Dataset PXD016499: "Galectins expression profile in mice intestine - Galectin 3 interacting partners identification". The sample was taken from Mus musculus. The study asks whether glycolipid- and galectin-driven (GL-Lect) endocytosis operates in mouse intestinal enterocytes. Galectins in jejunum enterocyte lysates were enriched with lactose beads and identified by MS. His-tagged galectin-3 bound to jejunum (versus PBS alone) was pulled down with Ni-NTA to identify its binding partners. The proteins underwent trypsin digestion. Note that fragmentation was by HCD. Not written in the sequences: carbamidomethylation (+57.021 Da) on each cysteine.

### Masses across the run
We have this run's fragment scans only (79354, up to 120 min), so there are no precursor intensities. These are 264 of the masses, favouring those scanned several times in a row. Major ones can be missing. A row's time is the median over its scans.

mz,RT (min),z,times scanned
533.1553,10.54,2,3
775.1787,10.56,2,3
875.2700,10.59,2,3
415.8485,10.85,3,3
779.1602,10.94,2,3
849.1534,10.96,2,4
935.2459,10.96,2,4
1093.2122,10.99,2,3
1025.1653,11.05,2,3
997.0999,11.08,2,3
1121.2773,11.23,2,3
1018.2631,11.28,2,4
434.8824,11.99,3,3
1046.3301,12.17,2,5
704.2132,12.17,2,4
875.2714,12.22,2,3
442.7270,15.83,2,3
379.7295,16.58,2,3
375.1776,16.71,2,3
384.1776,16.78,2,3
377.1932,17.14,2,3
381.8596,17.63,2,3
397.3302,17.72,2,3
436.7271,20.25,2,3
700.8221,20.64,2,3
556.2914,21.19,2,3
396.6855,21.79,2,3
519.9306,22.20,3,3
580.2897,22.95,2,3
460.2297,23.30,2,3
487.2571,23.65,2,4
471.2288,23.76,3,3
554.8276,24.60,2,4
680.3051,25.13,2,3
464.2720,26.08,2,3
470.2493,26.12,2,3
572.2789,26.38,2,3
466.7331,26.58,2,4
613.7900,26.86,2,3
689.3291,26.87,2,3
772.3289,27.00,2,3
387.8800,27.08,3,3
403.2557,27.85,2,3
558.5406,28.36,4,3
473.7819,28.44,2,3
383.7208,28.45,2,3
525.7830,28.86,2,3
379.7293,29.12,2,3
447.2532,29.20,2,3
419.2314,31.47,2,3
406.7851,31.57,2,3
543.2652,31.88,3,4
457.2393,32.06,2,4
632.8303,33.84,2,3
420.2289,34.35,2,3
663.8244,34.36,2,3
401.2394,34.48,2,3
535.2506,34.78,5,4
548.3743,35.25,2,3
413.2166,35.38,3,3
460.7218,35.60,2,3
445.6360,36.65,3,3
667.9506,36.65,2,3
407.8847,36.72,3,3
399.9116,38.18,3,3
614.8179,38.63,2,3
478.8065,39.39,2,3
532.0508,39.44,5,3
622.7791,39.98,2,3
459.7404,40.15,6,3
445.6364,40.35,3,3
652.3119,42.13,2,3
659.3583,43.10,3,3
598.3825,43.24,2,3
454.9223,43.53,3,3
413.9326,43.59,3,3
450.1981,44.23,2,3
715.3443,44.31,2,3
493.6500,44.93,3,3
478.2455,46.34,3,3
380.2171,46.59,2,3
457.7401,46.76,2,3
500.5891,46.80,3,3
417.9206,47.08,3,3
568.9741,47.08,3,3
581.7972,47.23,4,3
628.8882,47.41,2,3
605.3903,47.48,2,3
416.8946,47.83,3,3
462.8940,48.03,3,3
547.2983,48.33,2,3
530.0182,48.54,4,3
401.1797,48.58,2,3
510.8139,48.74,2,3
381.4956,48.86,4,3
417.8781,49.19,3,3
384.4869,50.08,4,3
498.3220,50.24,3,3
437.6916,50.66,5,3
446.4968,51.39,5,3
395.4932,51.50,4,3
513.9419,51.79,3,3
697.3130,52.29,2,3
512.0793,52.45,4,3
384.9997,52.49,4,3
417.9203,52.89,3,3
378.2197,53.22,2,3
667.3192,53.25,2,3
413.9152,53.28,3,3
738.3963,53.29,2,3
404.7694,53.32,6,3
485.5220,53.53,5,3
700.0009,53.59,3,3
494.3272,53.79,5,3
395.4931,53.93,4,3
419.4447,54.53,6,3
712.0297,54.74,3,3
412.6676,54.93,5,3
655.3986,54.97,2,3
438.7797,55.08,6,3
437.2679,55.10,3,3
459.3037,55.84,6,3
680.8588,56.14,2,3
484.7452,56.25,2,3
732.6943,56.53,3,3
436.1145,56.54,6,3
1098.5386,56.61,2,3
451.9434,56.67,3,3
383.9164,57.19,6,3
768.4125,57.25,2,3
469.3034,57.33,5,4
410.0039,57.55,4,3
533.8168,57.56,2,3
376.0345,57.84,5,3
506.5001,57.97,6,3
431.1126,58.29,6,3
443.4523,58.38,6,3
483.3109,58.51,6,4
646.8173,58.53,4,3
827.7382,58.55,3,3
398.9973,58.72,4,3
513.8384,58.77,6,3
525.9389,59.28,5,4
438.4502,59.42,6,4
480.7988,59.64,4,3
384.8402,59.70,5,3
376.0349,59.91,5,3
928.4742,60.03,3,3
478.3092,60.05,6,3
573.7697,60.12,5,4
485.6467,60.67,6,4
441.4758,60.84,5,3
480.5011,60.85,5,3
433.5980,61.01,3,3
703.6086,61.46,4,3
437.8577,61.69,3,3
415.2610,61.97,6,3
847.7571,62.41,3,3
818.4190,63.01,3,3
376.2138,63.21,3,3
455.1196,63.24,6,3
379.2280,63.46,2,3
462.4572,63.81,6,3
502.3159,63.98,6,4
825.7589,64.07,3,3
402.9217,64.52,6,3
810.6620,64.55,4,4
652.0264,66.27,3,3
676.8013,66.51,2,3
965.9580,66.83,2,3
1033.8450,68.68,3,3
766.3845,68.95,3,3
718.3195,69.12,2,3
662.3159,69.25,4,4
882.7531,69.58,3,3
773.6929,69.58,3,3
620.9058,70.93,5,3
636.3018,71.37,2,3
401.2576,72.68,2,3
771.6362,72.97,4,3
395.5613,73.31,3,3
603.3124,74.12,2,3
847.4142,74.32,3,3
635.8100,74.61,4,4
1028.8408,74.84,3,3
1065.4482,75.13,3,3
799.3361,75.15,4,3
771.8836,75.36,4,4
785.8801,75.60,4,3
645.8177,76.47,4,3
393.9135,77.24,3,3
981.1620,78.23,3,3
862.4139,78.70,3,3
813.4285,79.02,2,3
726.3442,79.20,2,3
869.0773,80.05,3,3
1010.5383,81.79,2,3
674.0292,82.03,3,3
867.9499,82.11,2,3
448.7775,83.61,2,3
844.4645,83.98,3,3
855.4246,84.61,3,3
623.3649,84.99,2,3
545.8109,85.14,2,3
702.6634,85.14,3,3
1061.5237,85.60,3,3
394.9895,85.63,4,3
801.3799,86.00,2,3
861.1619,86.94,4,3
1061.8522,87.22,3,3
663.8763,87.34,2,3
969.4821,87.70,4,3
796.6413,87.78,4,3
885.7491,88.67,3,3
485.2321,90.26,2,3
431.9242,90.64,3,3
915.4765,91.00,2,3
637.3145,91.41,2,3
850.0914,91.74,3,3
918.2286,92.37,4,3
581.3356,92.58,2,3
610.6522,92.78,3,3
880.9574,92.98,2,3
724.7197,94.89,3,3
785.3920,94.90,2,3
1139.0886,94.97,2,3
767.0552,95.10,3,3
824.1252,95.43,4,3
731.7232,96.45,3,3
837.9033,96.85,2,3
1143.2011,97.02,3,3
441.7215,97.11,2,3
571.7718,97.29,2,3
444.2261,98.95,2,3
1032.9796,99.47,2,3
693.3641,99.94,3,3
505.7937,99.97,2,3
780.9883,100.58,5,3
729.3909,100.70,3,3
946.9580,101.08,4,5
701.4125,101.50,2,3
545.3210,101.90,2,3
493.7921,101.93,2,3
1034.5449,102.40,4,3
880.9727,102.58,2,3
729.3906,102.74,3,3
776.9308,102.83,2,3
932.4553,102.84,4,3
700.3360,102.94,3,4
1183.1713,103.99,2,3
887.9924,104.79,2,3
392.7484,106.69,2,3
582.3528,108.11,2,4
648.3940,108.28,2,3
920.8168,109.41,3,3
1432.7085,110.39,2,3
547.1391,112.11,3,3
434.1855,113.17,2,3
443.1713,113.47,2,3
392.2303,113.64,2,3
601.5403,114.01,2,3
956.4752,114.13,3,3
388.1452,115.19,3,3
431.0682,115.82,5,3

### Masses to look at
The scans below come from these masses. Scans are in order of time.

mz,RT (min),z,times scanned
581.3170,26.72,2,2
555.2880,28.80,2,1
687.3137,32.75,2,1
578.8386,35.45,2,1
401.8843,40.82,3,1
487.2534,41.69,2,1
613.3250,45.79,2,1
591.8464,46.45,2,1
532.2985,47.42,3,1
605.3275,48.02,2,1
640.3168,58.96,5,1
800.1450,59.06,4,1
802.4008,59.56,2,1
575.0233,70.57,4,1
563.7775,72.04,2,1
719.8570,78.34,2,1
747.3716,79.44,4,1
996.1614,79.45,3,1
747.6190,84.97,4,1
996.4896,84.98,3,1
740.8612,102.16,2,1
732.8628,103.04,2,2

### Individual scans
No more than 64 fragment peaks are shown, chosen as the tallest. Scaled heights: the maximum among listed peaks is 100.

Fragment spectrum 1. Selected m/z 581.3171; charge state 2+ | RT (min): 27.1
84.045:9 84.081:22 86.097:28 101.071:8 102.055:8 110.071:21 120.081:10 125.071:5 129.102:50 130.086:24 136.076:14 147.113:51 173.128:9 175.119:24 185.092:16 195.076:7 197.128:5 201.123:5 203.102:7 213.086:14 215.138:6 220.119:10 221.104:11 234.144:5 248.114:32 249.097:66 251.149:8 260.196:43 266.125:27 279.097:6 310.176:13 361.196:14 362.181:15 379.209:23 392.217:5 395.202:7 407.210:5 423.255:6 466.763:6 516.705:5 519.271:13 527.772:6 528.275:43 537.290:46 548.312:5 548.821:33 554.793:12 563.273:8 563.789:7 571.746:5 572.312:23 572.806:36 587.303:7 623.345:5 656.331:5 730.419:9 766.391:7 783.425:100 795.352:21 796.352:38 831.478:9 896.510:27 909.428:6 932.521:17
Annotated peaks: 175.12 is y1 +R | 587.30 is y4 +FQH | 783.43 is y6 +PV | 392.22 is y6++ | 896.51 is y7 +L | 266.13 is b2 +QH | 379.21 is b3 +L | 248.11 is b2-H2O | 249.10 is b2-NH3 | 361.20 is b3-H2O | 362.18 is b3-NH3 | 101.07 is a1 | 572.31 is parent-H2O++ | 572.81 is parent-NH3++ | 197.13 is int(PV) | 251.15 is int(HL) | 84.05 is imm Q-NH3 | 86.10 is imm L/I | 110.07 is imm H | 120.08 is imm F
Best match: QHLPVFQHR
How sure: high, 99%

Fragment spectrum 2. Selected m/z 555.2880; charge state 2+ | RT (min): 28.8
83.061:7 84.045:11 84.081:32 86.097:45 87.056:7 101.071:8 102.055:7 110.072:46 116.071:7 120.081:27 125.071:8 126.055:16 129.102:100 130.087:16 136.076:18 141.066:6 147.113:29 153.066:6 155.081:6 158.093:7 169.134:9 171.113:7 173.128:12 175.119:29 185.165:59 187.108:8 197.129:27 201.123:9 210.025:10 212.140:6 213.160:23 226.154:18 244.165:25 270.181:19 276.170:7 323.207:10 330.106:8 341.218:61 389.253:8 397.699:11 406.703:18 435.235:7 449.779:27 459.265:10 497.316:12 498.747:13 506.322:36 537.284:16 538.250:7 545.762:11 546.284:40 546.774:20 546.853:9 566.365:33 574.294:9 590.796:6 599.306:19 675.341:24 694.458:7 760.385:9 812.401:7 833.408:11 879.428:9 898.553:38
Annotated peaks: 175.12 is y1 +R | 459.27 is y4 +NIG | 574.29 is y5 +D | 675.34 is y6 +T | 812.40 is y7 +H | 406.70 is y7++ | 197.13 is b2 +[Delta:H(2)C(2)]-LG | 435.24 is b4 +TH | 158.09 is y1-NH3 | 397.70 is y7-H2O++ | 169.13 is a2 | 270.18 is a3 | 546.28 is parent-H2O++ | 546.77 is parent-NH3++ | 86.10 is imm L/I | 87.06 is imm N | 110.07 is imm H
Best match: [Delta:H(2)C(2)]-LGTHTDNIGR
How sure: very low, 35%

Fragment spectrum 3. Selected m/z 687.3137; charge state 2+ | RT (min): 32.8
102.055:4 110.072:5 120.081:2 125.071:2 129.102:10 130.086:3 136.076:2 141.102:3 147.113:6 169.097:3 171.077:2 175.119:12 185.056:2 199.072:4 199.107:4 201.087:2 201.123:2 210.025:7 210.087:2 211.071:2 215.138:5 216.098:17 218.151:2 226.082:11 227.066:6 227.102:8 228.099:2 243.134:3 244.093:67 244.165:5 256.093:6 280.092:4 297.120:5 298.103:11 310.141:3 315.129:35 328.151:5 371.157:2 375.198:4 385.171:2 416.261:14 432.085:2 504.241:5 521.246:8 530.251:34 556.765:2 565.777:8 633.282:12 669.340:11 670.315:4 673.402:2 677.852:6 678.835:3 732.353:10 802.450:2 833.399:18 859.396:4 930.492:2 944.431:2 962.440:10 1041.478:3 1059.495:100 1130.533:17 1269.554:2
Annotated peaks: 175.12 is y1 +R | 375.20 is y3 +AE | 504.24 is y4 +E | 633.28 is y5 +E | 732.35 is y6 +V | 833.40 is y7 +T | 962.44 is y8 +E | 1059.50 is y9 +P | 530.25 is y9++ | 1130.53 is y10 +A | 244.09 is b2 +NE | 315.13 is b3 +A | 944.43 is y8-H2O | 1041.48 is y9-H2O | 521.25 is y9-H2O++ | 556.77 is y10-H2O++ | 226.08 is b2-H2O | 227.07 is b2-NH3 | 297.12 is b3-H2O | 298.10 is b3-NH3 | 216.10 is a2 | 141.10 is int(AP-CO) | 169.10 is int(AP) | 199.11 is int(PE-CO) | 201.09 is int(EA) | 201.12 is int(TV) | 227.10 is int(PE) | 310.14 is int(PET-H2O) | 328.15 is int(PET) | 102.06 is imm E
Best match: NEAPETVEEAER
How sure: high, 99%

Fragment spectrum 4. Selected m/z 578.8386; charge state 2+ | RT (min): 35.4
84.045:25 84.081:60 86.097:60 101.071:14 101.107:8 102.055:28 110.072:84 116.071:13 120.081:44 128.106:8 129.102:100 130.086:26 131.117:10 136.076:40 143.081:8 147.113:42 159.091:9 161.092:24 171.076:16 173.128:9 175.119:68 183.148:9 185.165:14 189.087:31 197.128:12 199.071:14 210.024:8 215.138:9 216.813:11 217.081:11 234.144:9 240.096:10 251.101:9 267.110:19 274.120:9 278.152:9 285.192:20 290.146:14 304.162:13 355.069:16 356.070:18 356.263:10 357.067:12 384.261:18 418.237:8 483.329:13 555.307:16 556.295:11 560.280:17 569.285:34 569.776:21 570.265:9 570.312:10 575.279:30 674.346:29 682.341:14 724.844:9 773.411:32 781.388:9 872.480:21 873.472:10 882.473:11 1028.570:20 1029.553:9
Annotated peaks: 175.12 is y1 +R | 290.15 is y2 +D | 575.28 is y5 +GVE | 674.35 is y6 +V | 773.41 is y7 +V | 872.48 is y8 +V | 1028.57 is y10 +GV | 285.19 is b3 +KGV | 384.26 is b4 +V | 483.33 is b5 +V | 101.11 is a1 | 356.26 is a4 | 84.05 is imm E-H2O | 84.08 is imm K-NH3 | 102.06 is imm E
Best match: KGVVVVGVEDR
How sure: high, 99%

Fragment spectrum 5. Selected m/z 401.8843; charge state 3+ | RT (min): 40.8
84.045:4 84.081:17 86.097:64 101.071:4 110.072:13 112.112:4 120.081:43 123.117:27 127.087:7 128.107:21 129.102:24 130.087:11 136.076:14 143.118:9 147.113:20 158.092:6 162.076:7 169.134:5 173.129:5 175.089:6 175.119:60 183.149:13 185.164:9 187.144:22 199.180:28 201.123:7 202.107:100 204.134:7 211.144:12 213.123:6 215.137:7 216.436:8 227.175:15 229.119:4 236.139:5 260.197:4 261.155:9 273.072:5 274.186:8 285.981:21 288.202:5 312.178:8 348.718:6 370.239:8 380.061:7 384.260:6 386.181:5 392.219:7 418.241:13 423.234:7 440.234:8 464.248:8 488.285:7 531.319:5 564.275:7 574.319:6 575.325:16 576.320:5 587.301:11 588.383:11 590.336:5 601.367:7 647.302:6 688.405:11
Annotated peaks: 175.12 is y1 +R | 312.18 is y2 +H | 440.23 is y3 +Q | 587.30 is y4 +F | 392.22 is y6++ +PV | 158.09 is y1-NH3 | 202.11 is b3-H2O++ | 84.05 is imm Q-NH3 | 86.10 is imm L/I | 101.07 is imm Q | 110.07 is imm H | 120.08 is imm F
Best match: [Acetyl]-QHLPVFQHR
How sure: low, 45%
Alternative assignments: LLGVLAESCGGK (very low, 5%)
Another sequence also explains some of the peaks.

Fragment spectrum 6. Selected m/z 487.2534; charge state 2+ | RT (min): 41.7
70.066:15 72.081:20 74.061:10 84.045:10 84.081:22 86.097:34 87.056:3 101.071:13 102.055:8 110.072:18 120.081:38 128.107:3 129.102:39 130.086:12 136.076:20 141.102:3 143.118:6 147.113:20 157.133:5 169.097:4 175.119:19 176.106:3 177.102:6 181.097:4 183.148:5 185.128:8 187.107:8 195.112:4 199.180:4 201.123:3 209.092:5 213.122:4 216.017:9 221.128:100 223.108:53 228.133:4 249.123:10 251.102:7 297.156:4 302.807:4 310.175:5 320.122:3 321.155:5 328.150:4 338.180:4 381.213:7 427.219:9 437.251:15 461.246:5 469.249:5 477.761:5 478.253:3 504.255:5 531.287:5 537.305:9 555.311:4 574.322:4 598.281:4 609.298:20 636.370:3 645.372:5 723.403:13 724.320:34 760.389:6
Annotated peaks: 147.11 is y1 +K | 310.18 is y2 +Y | 381.21 is y3 +A | 537.31 is y5 +GV | 636.37 is y6 +V | 723.40 is y7 +S | 251.10 is b2 +SY | 129.10 is y1-H2O | 130.09 is y1-NH3 | 320.12 is b3-H2O | 223.11 is a2 | 228.13 is int(GVA) | 72.08 is imm V | 84.08 is imm K-NH3 | 136.08 is imm Y
Best match: SYSVGVAYK
How sure: high, 99%

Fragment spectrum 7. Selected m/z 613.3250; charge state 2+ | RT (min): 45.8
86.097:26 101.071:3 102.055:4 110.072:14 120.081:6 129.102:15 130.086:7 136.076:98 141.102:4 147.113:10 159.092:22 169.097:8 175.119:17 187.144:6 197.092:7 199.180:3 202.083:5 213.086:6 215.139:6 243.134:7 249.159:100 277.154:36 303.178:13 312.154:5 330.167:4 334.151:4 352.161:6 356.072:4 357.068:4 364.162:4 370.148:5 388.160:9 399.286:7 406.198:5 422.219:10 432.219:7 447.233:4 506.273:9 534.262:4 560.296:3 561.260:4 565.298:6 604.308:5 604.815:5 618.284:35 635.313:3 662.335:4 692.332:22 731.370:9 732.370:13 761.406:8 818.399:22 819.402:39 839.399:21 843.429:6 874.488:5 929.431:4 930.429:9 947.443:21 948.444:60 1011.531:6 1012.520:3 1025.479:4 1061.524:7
Annotated peaks: 147.11 is y1 +K | 662.34 is y6 | 761.41 is y7 +V | 874.49 is y8 +I | 506.27 is y9++ +H | 352.16 is b3 +[Acetyl]-TAH | 129.10 is y1-H2O | 130.09 is y1-NH3 | 197.09 is b2-H2O | 334.15 is b3-H2O | 447.23 is b4-H2O | 1061.52 is b10-H2O | 604.82 is parent-NH3++ | 86.10 is imm L/I | 102.06 is imm E | 110.07 is imm H
Best match: [Acetyl]-TAHIVLEDGTK
How sure: very low, 35%

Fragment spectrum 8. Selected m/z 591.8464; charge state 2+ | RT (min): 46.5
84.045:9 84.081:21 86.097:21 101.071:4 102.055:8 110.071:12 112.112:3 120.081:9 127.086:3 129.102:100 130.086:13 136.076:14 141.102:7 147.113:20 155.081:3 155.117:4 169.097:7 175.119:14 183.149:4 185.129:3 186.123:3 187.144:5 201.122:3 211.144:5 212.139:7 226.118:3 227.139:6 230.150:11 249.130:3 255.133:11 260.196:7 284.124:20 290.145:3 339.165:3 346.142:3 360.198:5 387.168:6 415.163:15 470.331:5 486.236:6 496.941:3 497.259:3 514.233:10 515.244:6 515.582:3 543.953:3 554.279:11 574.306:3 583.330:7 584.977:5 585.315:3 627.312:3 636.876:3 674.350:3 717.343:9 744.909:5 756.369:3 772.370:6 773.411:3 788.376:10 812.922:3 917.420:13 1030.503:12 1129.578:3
Annotated peaks: none
Best match: none found

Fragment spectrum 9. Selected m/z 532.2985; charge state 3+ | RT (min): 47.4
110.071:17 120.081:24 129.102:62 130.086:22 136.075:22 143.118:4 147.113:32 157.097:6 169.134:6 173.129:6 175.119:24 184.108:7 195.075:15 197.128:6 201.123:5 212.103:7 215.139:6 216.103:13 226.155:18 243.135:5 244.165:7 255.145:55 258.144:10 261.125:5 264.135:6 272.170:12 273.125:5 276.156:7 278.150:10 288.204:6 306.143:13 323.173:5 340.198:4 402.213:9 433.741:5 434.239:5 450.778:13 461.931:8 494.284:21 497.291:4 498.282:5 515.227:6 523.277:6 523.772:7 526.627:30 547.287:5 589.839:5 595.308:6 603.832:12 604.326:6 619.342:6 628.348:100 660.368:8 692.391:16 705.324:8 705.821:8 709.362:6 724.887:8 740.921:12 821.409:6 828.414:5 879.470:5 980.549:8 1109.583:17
Annotated peaks: 147.11 is y1 +K | 276.16 is y2 +E | 450.78 is y7++ | 628.35 is y10++ +PEE | 692.39 is y11++ +K | 461.93 is y11+++ | 740.92 is y12++ +P | 494.28 is y12+++ | 212.10 is b2 +NP | 340.20 is b3 +K | 547.29 is b9++ | 603.83 is b10++ +I | 660.37 is b11++ +I | 724.89 is b12++ +E | 129.10 is y1-H2O | 130.09 is y1-NH3 | 258.14 is y2-H2O | 619.34 is y10-H2O++ | 195.08 is b2-NH3 | 323.17 is b3-NH3 | 595.31 is b10-NH3++ | 184.11 is a2 | 526.63 is parent-NH3+++
Best match: NPKPEELREIIEK
How sure: high, 99%

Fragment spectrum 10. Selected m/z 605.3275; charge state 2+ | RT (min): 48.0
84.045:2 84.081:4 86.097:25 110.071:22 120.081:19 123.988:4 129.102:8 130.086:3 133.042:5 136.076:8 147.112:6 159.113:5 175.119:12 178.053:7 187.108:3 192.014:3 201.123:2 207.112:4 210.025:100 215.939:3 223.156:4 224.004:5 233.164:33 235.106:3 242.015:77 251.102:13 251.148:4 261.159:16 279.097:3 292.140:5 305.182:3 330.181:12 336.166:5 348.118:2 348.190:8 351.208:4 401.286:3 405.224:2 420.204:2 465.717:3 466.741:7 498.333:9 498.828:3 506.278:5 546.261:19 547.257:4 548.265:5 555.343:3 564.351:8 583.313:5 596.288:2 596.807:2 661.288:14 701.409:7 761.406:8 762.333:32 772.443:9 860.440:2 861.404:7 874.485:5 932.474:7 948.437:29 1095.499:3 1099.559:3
Annotated peaks: 147.11 is y1 +K | 305.18 is y3 +GT | 420.20 is y4 +D | 761.41 is y7 +VLE | 874.49 is y8 +I | 506.28 is y9++ +H | 336.17 is b3 +[Delta:H(2)C(2)]-TAH | 129.10 is y1-H2O | 130.09 is y1-NH3 | 772.44 is b7-H2O | 596.81 is parent-NH3++ | 84.05 is imm E-H2O | 84.08 is imm K-NH3 | 86.10 is imm L/I | 110.07 is imm H
Best match: [Delta:H(2)C(2)]-TAHIVLEDGTK
How sure: very low, 35%

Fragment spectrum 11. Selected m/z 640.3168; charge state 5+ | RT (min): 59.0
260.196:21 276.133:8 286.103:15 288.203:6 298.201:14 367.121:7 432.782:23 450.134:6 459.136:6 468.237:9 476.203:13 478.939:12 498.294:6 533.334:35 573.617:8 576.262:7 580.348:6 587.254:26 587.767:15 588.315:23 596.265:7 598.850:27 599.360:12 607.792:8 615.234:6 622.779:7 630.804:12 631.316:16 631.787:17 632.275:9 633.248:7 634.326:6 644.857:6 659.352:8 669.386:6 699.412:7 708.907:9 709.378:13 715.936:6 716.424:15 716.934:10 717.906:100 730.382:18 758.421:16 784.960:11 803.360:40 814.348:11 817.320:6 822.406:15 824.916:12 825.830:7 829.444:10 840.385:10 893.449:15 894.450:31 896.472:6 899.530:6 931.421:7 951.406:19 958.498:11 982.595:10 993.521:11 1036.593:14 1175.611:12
Annotated peaks: 260.20 is y2 +IK | 699.41 is y6 | 899.53 is y8 +SL | 1036.59 is y9 +H | 669.39 is y12++ +TTV | 717.91 is y13++ +P | 478.94 is y13+++ | 825.83 is b15++ | 708.91 is y13-H2O++ | 817.32 is b15-NH3++
Best match: EGSEFTCPDKNPSNSIPTTVHSLRPADIK
How sure: fairly high, 90%

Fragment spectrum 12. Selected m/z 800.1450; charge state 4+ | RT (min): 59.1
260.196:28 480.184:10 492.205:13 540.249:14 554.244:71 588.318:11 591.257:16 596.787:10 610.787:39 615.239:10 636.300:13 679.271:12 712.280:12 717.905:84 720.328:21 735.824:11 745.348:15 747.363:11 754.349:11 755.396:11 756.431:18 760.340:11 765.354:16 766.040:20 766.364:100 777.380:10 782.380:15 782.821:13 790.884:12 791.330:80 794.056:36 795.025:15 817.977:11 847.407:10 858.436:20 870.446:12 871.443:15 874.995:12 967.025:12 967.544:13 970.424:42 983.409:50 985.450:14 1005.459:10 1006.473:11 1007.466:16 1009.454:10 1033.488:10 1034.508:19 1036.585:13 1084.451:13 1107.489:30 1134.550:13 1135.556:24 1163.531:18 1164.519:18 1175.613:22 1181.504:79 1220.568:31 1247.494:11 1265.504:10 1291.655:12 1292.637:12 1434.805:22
The same neutral mass as scan 11, in a different charge state and at about the same time. Shared peaks include that scan's y2, y9 and y13++.
Annotated peaks: 260.20 is y2 +IK | 1036.59 is y9 | 1434.81 is y13 | 717.91 is y13++ | 967.03 is y18++ | 1265.50 is b11 | 1247.49 is b11-H2O
Best match: EGSEFTCPDKNPSNSIPTTVHSLRPADIK
How sure: low, 60%

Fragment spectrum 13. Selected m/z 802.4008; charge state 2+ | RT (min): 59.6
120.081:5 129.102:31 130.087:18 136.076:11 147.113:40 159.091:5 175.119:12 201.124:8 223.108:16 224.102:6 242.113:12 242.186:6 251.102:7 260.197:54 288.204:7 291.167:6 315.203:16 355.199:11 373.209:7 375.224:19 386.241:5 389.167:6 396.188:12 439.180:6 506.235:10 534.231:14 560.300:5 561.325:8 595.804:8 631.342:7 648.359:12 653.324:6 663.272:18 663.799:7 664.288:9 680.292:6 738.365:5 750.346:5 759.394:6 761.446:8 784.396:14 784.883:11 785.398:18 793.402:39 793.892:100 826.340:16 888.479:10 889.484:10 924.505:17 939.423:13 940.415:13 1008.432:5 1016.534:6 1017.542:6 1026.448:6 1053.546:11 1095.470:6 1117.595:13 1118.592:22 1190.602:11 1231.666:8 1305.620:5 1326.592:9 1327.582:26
Annotated peaks: 147.11 is y1 +K | 260.20 is y2 +L | 375.22 is y3 +D | 561.33 is y5 +SV | 648.36 is y6 +S | 761.45 is y7 +L | 924.51 is y8 +Y | 1053.55 is y9 +E | 1190.60 is y10 +H | 595.80 is y10++ | 1305.62 is y11 +D | 653.32 is y11++ | 738.37 is y13++ +GI | 680.29 is b6 | 129.10 is y1-H2O | 130.09 is y1-NH3 | 242.19 is y2-H2O | 631.34 is y6-NH3 | 396.19 is b4-H2O | 534.23 is b5-NH3 | 663.27 is b6-NH3 | 826.34 is b7-NH3 | 939.42 is b8-NH3 | 1026.45 is b9-NH3 | 1326.59 is b12-H2O | 1327.58 is b12-NH3 | 663.80 is b12-H2O++ | 664.29 is b12-NH3++ | 793.40 is parent-H2O++ | 793.89 is parent-NH3++ | 201.12 is int(LS) | 389.17 is int(SSVD) | 136.08 is imm Y
Best match: QGIDHEYLSSVDLK
How sure: high, 99%

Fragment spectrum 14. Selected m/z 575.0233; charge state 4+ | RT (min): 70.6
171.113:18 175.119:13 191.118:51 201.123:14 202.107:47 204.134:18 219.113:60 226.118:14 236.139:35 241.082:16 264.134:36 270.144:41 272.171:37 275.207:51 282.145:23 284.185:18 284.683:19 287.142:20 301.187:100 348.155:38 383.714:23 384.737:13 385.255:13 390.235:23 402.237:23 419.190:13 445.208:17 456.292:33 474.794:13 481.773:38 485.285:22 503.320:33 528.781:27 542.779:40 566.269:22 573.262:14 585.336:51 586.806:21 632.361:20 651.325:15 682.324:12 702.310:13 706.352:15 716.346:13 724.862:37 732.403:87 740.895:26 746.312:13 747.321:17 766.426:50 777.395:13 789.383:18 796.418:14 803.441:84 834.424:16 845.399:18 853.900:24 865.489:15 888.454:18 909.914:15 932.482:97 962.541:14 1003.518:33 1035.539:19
Annotated peaks: 275.21 is y2 +KK | 390.24 is y3 +D | 503.32 is y4 +L | 632.36 is y5 +E | 1035.54 is y8 +FQQ | 586.81 is y9++ +H | 651.33 is y10++ +E | 724.86 is y11++ +F | 789.38 is y12++ +E | 853.90 is y13++ +E | 716.35 is y11-NH3++ | 845.40 is y13-NH3++ | 282.15 is b2-H2O | 445.21 is b3-H2O | 573.26 is b4-H2O | 702.31 is b5-H2O
Best match: [Acetyl]-EKYQEEFEHFQQELDKK
How sure: low, 50%
Alternative assignments: EK[Acetyl]YQEEFEHFQQELDKK (very low, 25%)
The site of the modification is ambiguous.

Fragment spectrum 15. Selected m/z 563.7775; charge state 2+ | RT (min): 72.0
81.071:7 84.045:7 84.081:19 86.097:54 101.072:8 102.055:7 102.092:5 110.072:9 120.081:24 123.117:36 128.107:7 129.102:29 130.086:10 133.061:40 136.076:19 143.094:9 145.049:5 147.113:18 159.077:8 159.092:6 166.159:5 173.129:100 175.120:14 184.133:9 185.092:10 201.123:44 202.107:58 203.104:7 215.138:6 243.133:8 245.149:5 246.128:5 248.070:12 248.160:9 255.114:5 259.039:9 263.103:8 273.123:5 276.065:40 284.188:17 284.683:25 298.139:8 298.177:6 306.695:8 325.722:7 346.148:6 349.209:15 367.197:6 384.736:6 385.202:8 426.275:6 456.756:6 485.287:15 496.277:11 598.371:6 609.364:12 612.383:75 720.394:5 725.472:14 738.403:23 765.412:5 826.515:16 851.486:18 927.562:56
Annotated peaks: 147.11 is y1 +K | 248.16 is y2 +T | 349.21 is y3 +T | 496.28 is y4 +F | 609.36 is y5 +L | 738.40 is y6 +E | 851.49 is y7 +I | 276.07 is b2 +DC | 129.10 is y1-H2O | 130.09 is y1-NH3 | 720.39 is y6-H2O | 248.07 is a2 | 84.05 is imm E-H2O | 84.08 is imm K-NH3 | 86.10 is imm L/I | 102.06 is imm E | 120.08 is imm F
Best match: DCIELFTTK
How sure: high, 99%

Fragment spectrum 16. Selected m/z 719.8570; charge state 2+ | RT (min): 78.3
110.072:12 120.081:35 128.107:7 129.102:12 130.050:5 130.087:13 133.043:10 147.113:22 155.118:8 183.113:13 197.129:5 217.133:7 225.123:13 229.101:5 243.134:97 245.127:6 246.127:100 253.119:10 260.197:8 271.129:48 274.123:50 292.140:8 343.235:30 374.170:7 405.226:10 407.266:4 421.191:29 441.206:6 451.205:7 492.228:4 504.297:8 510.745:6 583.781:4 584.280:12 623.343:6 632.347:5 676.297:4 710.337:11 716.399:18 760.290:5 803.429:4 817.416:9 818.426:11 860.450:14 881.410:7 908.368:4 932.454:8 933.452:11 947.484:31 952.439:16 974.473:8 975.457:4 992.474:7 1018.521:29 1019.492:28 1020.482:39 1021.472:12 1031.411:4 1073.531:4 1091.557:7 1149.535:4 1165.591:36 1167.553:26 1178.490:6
Annotated peaks: 147.11 is y1 +K | 343.24 is y3 +PV | 716.40 is y6 +PFE | 803.43 is y7 +S | 860.45 is y8 +G | 947.48 is y9 +S | 1018.52 is y10 +A | 1165.59 is y11 +F | 274.12 is b2 +CL | 421.19 is b3 +F | 492.23 is b4 +A | 129.10 is y1-H2O | 130.09 is y1-NH3 | 133.04 is a1 | 246.13 is a2 | 197.13 is int(PV) | 217.13 is int(PF-CO) | 245.13 is int(PF) | 374.17 is int(PFE) | 120.08 is imm F
Best match: CLFASGSPFEPVK
How sure: high, 99%

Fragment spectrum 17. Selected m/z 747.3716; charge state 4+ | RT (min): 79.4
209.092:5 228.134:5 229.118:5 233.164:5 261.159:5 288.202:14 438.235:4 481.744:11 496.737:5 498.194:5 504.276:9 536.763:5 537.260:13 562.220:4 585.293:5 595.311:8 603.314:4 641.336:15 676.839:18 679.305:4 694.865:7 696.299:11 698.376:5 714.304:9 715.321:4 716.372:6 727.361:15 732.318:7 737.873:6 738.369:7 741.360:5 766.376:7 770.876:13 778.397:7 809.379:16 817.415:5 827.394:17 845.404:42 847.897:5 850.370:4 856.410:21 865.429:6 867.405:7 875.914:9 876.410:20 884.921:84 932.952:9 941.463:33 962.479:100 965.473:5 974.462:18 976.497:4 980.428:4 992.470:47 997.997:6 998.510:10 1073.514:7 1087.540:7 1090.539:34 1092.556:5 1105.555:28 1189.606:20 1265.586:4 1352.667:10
Annotated peaks: 288.20 is y2 +IR | 504.28 is y4 +SE | 641.34 is y5 +H | 778.40 is y6 +H | 865.43 is y7 +S | 962.48 is y8 +P | 481.74 is y8++ | 1090.54 is y9 +Q | 1189.61 is y10 +V | 595.31 is y10++ | 1352.67 is y11 +Y | 676.84 is y11++ | 727.36 is y12++ +T | 770.88 is y13++ +S | 856.41 is y15++ +GN | 884.92 is y16++ +G | 941.46 is y17++ +L | 998.00 is y18++ +L | 732.32 is b7 | 845.40 is b8 +L | 992.47 is b9 +F | 1105.56 is b10 +L | 1073.51 is y9-NH3 | 536.76 is y9-H2O++ | 537.26 is y9-NH3++ | 847.90 is y15-NH3++ | 875.91 is y16-H2O++ | 876.41 is y16-NH3++ | 932.95 is y17-NH3++ | 209.09 is b2-H2O | 714.30 is b7-H2O | 827.39 is b8-H2O | 974.46 is b9-H2O | 1087.54 is b10-H2O | 228.13 is int(VQ) | 233.16 is int(LF-CO) | 261.16 is int(LF)
Best match: EPYSGPTLFLLGGNSTYVQPSHHSEIR
How sure: high, 99%

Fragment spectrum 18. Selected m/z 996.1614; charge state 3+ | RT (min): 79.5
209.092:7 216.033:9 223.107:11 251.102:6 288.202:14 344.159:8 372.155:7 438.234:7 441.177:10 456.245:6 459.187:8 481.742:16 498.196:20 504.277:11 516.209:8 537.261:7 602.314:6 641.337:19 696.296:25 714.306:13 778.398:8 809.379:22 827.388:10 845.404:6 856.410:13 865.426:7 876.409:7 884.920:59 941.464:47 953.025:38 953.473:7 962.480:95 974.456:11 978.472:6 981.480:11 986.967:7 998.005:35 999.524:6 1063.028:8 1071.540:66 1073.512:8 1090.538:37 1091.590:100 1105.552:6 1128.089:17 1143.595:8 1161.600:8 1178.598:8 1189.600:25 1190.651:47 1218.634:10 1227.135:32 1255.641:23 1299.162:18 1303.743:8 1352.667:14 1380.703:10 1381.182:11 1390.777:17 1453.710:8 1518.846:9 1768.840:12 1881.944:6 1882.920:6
The same neutral mass as scan 17, at another charge and at about the same time. The peaks in common include that scan's y8++, y9, y10, y11, y15++, y16++, y17++ and y18++.
Annotated peaks: 288.20 is y2 +IR | 504.28 is y4 +SE | 641.34 is y5 +H | 778.40 is y6 +H | 865.43 is y7 +S | 962.48 is y8 +P | 481.74 is y8++ | 1090.54 is y9 +Q | 1189.60 is y10 +V | 1352.67 is y11 +Y | 1453.71 is y12 +T | 856.41 is y15++ +GNS | 1768.84 is y16 +G | 884.92 is y16++ | 941.46 is y17++ +L | 998.01 is y18++ +L | 1071.54 is y19++ +F | 1128.09 is y20++ +L | 1178.60 is y21++ +T | 1227.14 is y22++ +P | 1255.64 is y23++ +G | 1299.16 is y24++ +S | 1380.70 is y25++ +Y | 845.40 is b8 | 1105.55 is b10 +FL | 1218.63 is b11 +L | 1073.51 is y9-NH3 | 537.26 is y9-NH3++ | 876.41 is y16-NH3++ | 1063.03 is y19-NH3++ | 209.09 is b2-H2O | 372.16 is b3-H2O | 459.19 is b4-H2O | 516.21 is b5-H2O | 714.31 is b7-H2O | 827.39 is b8-H2O | 974.46 is b9-H2O | 1190.65 is a11 | 223.11 is int(YS-CO) | 251.10 is int(YS)
Best match: EPYSGPTLFLLGGNSTYVQPSHHSEIR
How sure: high, 99%

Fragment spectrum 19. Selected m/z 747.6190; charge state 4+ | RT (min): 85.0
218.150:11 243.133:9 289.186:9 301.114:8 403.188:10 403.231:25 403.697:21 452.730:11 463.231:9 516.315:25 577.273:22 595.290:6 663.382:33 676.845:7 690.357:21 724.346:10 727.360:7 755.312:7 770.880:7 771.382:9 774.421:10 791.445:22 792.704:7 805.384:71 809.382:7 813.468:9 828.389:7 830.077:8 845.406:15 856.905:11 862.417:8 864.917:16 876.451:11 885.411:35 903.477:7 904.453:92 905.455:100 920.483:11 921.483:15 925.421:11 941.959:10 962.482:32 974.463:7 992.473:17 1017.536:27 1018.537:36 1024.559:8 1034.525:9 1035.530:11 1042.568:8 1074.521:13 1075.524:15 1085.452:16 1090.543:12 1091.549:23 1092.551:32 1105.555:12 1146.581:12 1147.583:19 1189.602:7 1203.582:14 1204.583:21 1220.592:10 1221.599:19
Compared with scan 18, the neutral mass is about 0.98 Da heavier. Shared peaks include scan 18's b8, b10, y8, y9 and y10. Shifted by that mass, divided by the ion's charge: that scan's y15++ to 856.91, y16++ to 885.41, y17++ to 941.96.
Annotated peaks: 962.48 is y8 | 1090.54 is y9 +Q | 1189.60 is y10 +V | 676.85 is y11++ +Y | 727.36 is y12++ +T | 770.88 is y13++ +S | 828.39 is y14++ +N[Deamidated] | 856.91 is y15++ +G | 885.41 is y16++ +G | 941.96 is y17++ +L | 845.41 is b8 | 992.47 is b9 +F | 1105.56 is b10 +L | 974.46 is b9-H2O | 771.38 is y13++ isotope
Best match: EPYSGPTLFLLGGN[Deamidated]STYVQPSHHSEIR
How sure: fairly high, 90%

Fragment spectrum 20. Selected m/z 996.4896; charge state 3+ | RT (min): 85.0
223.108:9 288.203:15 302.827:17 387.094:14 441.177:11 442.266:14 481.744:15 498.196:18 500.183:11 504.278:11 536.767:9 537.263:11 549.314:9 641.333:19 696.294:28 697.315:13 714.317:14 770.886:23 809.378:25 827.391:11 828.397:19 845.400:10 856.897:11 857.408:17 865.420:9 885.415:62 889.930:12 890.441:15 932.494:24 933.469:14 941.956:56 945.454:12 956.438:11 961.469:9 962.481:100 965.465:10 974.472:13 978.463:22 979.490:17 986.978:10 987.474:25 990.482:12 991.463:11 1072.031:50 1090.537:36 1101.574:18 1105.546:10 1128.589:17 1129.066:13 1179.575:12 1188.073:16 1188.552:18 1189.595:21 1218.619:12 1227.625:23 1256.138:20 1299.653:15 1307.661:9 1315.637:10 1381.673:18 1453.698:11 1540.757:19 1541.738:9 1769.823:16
The same neutral mass as scan 19, in a different charge state and at about the same time. Shared peaks include scan 19's y8, y9, y10, y13++, y14++, y15++, y16++ and y17++.
Annotated peaks: 288.20 is y2 +IR | 504.28 is y4 +SE | 641.33 is y5 +H | 865.42 is y7 +SH | 962.48 is y8 +P | 481.74 is y8++ | 1090.54 is y9 +Q | 1189.60 is y10 +V | 1453.70 is y12 +TY | 1540.76 is y13 +S | 770.89 is y13++ | 828.40 is y14++ +N[Deamidated] | 856.90 is y15++ +G | 1769.82 is y16 +G | 885.42 is y16++ | 941.96 is y17++ +L | 1072.03 is y19++ +FL | 1128.59 is y20++ +L | 1227.63 is y22++ +PT | 1256.14 is y23++ +G | 1299.65 is y24++ +S | 845.40 is b8 | 1105.55 is b10 +FL | 1218.62 is b11 +L | 945.45 is y8-NH3 | 536.77 is y9-H2O++ | 537.26 is y9-NH3++ | 714.32 is b7-H2O | 827.39 is b8-H2O | 974.47 is b9-H2O | 990.48 is parent-H2O+++
Best match: EPYSGPTLFLLGGN[Deamidated]STYVQPSHHSEIR
How sure: high, 98%

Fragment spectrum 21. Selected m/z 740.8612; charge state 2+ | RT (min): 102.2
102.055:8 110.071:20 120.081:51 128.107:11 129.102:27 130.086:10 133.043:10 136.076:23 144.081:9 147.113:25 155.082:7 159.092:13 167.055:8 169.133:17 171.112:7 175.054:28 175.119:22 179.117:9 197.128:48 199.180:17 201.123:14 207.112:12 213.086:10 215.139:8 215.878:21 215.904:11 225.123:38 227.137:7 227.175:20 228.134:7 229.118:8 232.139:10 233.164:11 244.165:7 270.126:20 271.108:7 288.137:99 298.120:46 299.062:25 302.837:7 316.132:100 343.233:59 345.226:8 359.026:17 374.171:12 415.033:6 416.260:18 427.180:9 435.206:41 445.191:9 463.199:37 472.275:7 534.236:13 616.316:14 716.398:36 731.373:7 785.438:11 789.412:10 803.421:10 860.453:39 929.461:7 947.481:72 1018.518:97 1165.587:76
Against scan 16, this peptide measures about 42.01 Da heavier. Recurring here: that scan's y1, y3, y6, y7, y8, y9, y10 and y11. Shifted by that mass: scan 16's b2 to 316.13, b3 to 463.20, b4 to 534.24.
Annotated peaks: 147.11 is y1 +K | 343.23 is y3 +PV | 472.28 is y4 +E | 716.40 is y6 +PF | 803.42 is y7 +S | 860.45 is y8 +G | 947.48 is y9 +S | 1018.52 is y10 +A | 1165.59 is y11 +F | 316.13 is b2 +[Acetyl]-CL | 463.20 is b3 +F | 534.24 is b4 +A | 129.10 is y1-H2O | 130.09 is y1-NH3 | 298.12 is b2-H2O | 445.19 is b3-H2O | 175.05 is a1 | 288.14 is a2 | 435.21 is a3 | 169.13 is int(PV-CO) | 197.13 is int(PV) | 374.17 is int(PFE) | 102.06 is imm E | 120.08 is imm F | 133.04 is imm C(cam)
Best match: [Acetyl]-CLFASGSPFEPVK
How sure: fairly high, 85%

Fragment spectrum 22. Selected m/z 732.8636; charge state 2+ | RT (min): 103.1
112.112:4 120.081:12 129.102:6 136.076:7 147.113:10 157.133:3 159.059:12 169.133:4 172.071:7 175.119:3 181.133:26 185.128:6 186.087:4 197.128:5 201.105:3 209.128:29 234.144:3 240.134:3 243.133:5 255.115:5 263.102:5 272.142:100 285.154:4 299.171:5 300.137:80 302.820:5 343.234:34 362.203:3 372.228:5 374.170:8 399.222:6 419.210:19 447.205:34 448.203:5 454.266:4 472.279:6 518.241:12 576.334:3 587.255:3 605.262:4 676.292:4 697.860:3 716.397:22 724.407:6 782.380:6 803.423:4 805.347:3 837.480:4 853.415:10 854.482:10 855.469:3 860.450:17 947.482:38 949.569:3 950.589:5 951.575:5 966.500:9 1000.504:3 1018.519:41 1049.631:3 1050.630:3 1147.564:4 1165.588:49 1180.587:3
Against scan 16, this peptide measures about 26.01 Da heavier. Shared peaks include scan 16's y1, y3, y6, y7, y8, y9, y10 and y11. Moved by the same mass: scan 16's b2 to 300.14, b3 to 447.21, b4 to 518.24.
Annotated peaks: 147.11 is y1 +K | 343.23 is y3 +PV | 472.28 is y4 +E | 716.40 is y6 +PF | 803.42 is y7 +S | 860.45 is y8 +G | 947.48 is y9 +S | 1018.52 is y10 +A | 1165.59 is y11 +F | 300.14 is b2 +[Delta:H(2)C(2)]-CL | 447.21 is b3 +F | 518.24 is b4 +A | 129.10 is y1-H2O | 454.27 is y4-H2O | 1000.50 is y10-H2O | 159.06 is a1 | 272.14 is a2 | 419.21 is a3 | 169.13 is int(PV-CO) | 197.13 is int(PV) | 374.17 is int(PFE) | 120.08 is imm F
Best match: [Delta:H(2)C(2)]-CLFASGSPFEPVK
How sure: fairly high, 85%

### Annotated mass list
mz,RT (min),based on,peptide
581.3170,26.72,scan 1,QHLPVFQHR
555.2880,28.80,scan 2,[Delta:H(2)C(2)]-LGTHTDNIGR (only a guess)
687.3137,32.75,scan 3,NEAPETVEEAER
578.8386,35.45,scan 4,KGVVVVGVEDR
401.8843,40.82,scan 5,[Acetyl]-QHLPVFQHR (only a guess)
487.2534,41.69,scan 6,SYSVGVAYK
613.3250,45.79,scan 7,[Acetyl]-TAHIVLEDGTK (only a guess)
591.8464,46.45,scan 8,no label
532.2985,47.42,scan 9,NPKPEELREIIEK
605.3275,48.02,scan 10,[Delta:H(2)C(2)]-TAHIVLEDGTK (only a guess)
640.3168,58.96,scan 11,EGSEFTCPDKNPSNSIPTTVHSLRPADIK
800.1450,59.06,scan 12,EGSEFTCPDKNPSNSIPTTVHSLRPADIK (uncertain)
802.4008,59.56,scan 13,QGIDHEYLSSVDLK
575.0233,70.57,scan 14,[Acetyl]-EKYQEEFEHFQQELDKK (uncertain)
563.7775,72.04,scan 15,DCIELFTTK
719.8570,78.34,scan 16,CLFASGSPFEPVK
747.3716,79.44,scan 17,EPYSGPTLFLLGGNSTYVQPSHHSEIR
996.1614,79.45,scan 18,EPYSGPTLFLLGGNSTYVQPSHHSEIR
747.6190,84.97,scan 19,EPYSGPTLFLLGGN[Deamidated]STYVQPSHHSEIR
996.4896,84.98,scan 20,EPYSGPTLFLLGGN[Deamidated]STYVQPSHHSEIR
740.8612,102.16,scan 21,[Acetyl]-CLFASGSPFEPVK
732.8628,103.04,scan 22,[Delta:H(2)C(2)]-CLFASGSPFEPVK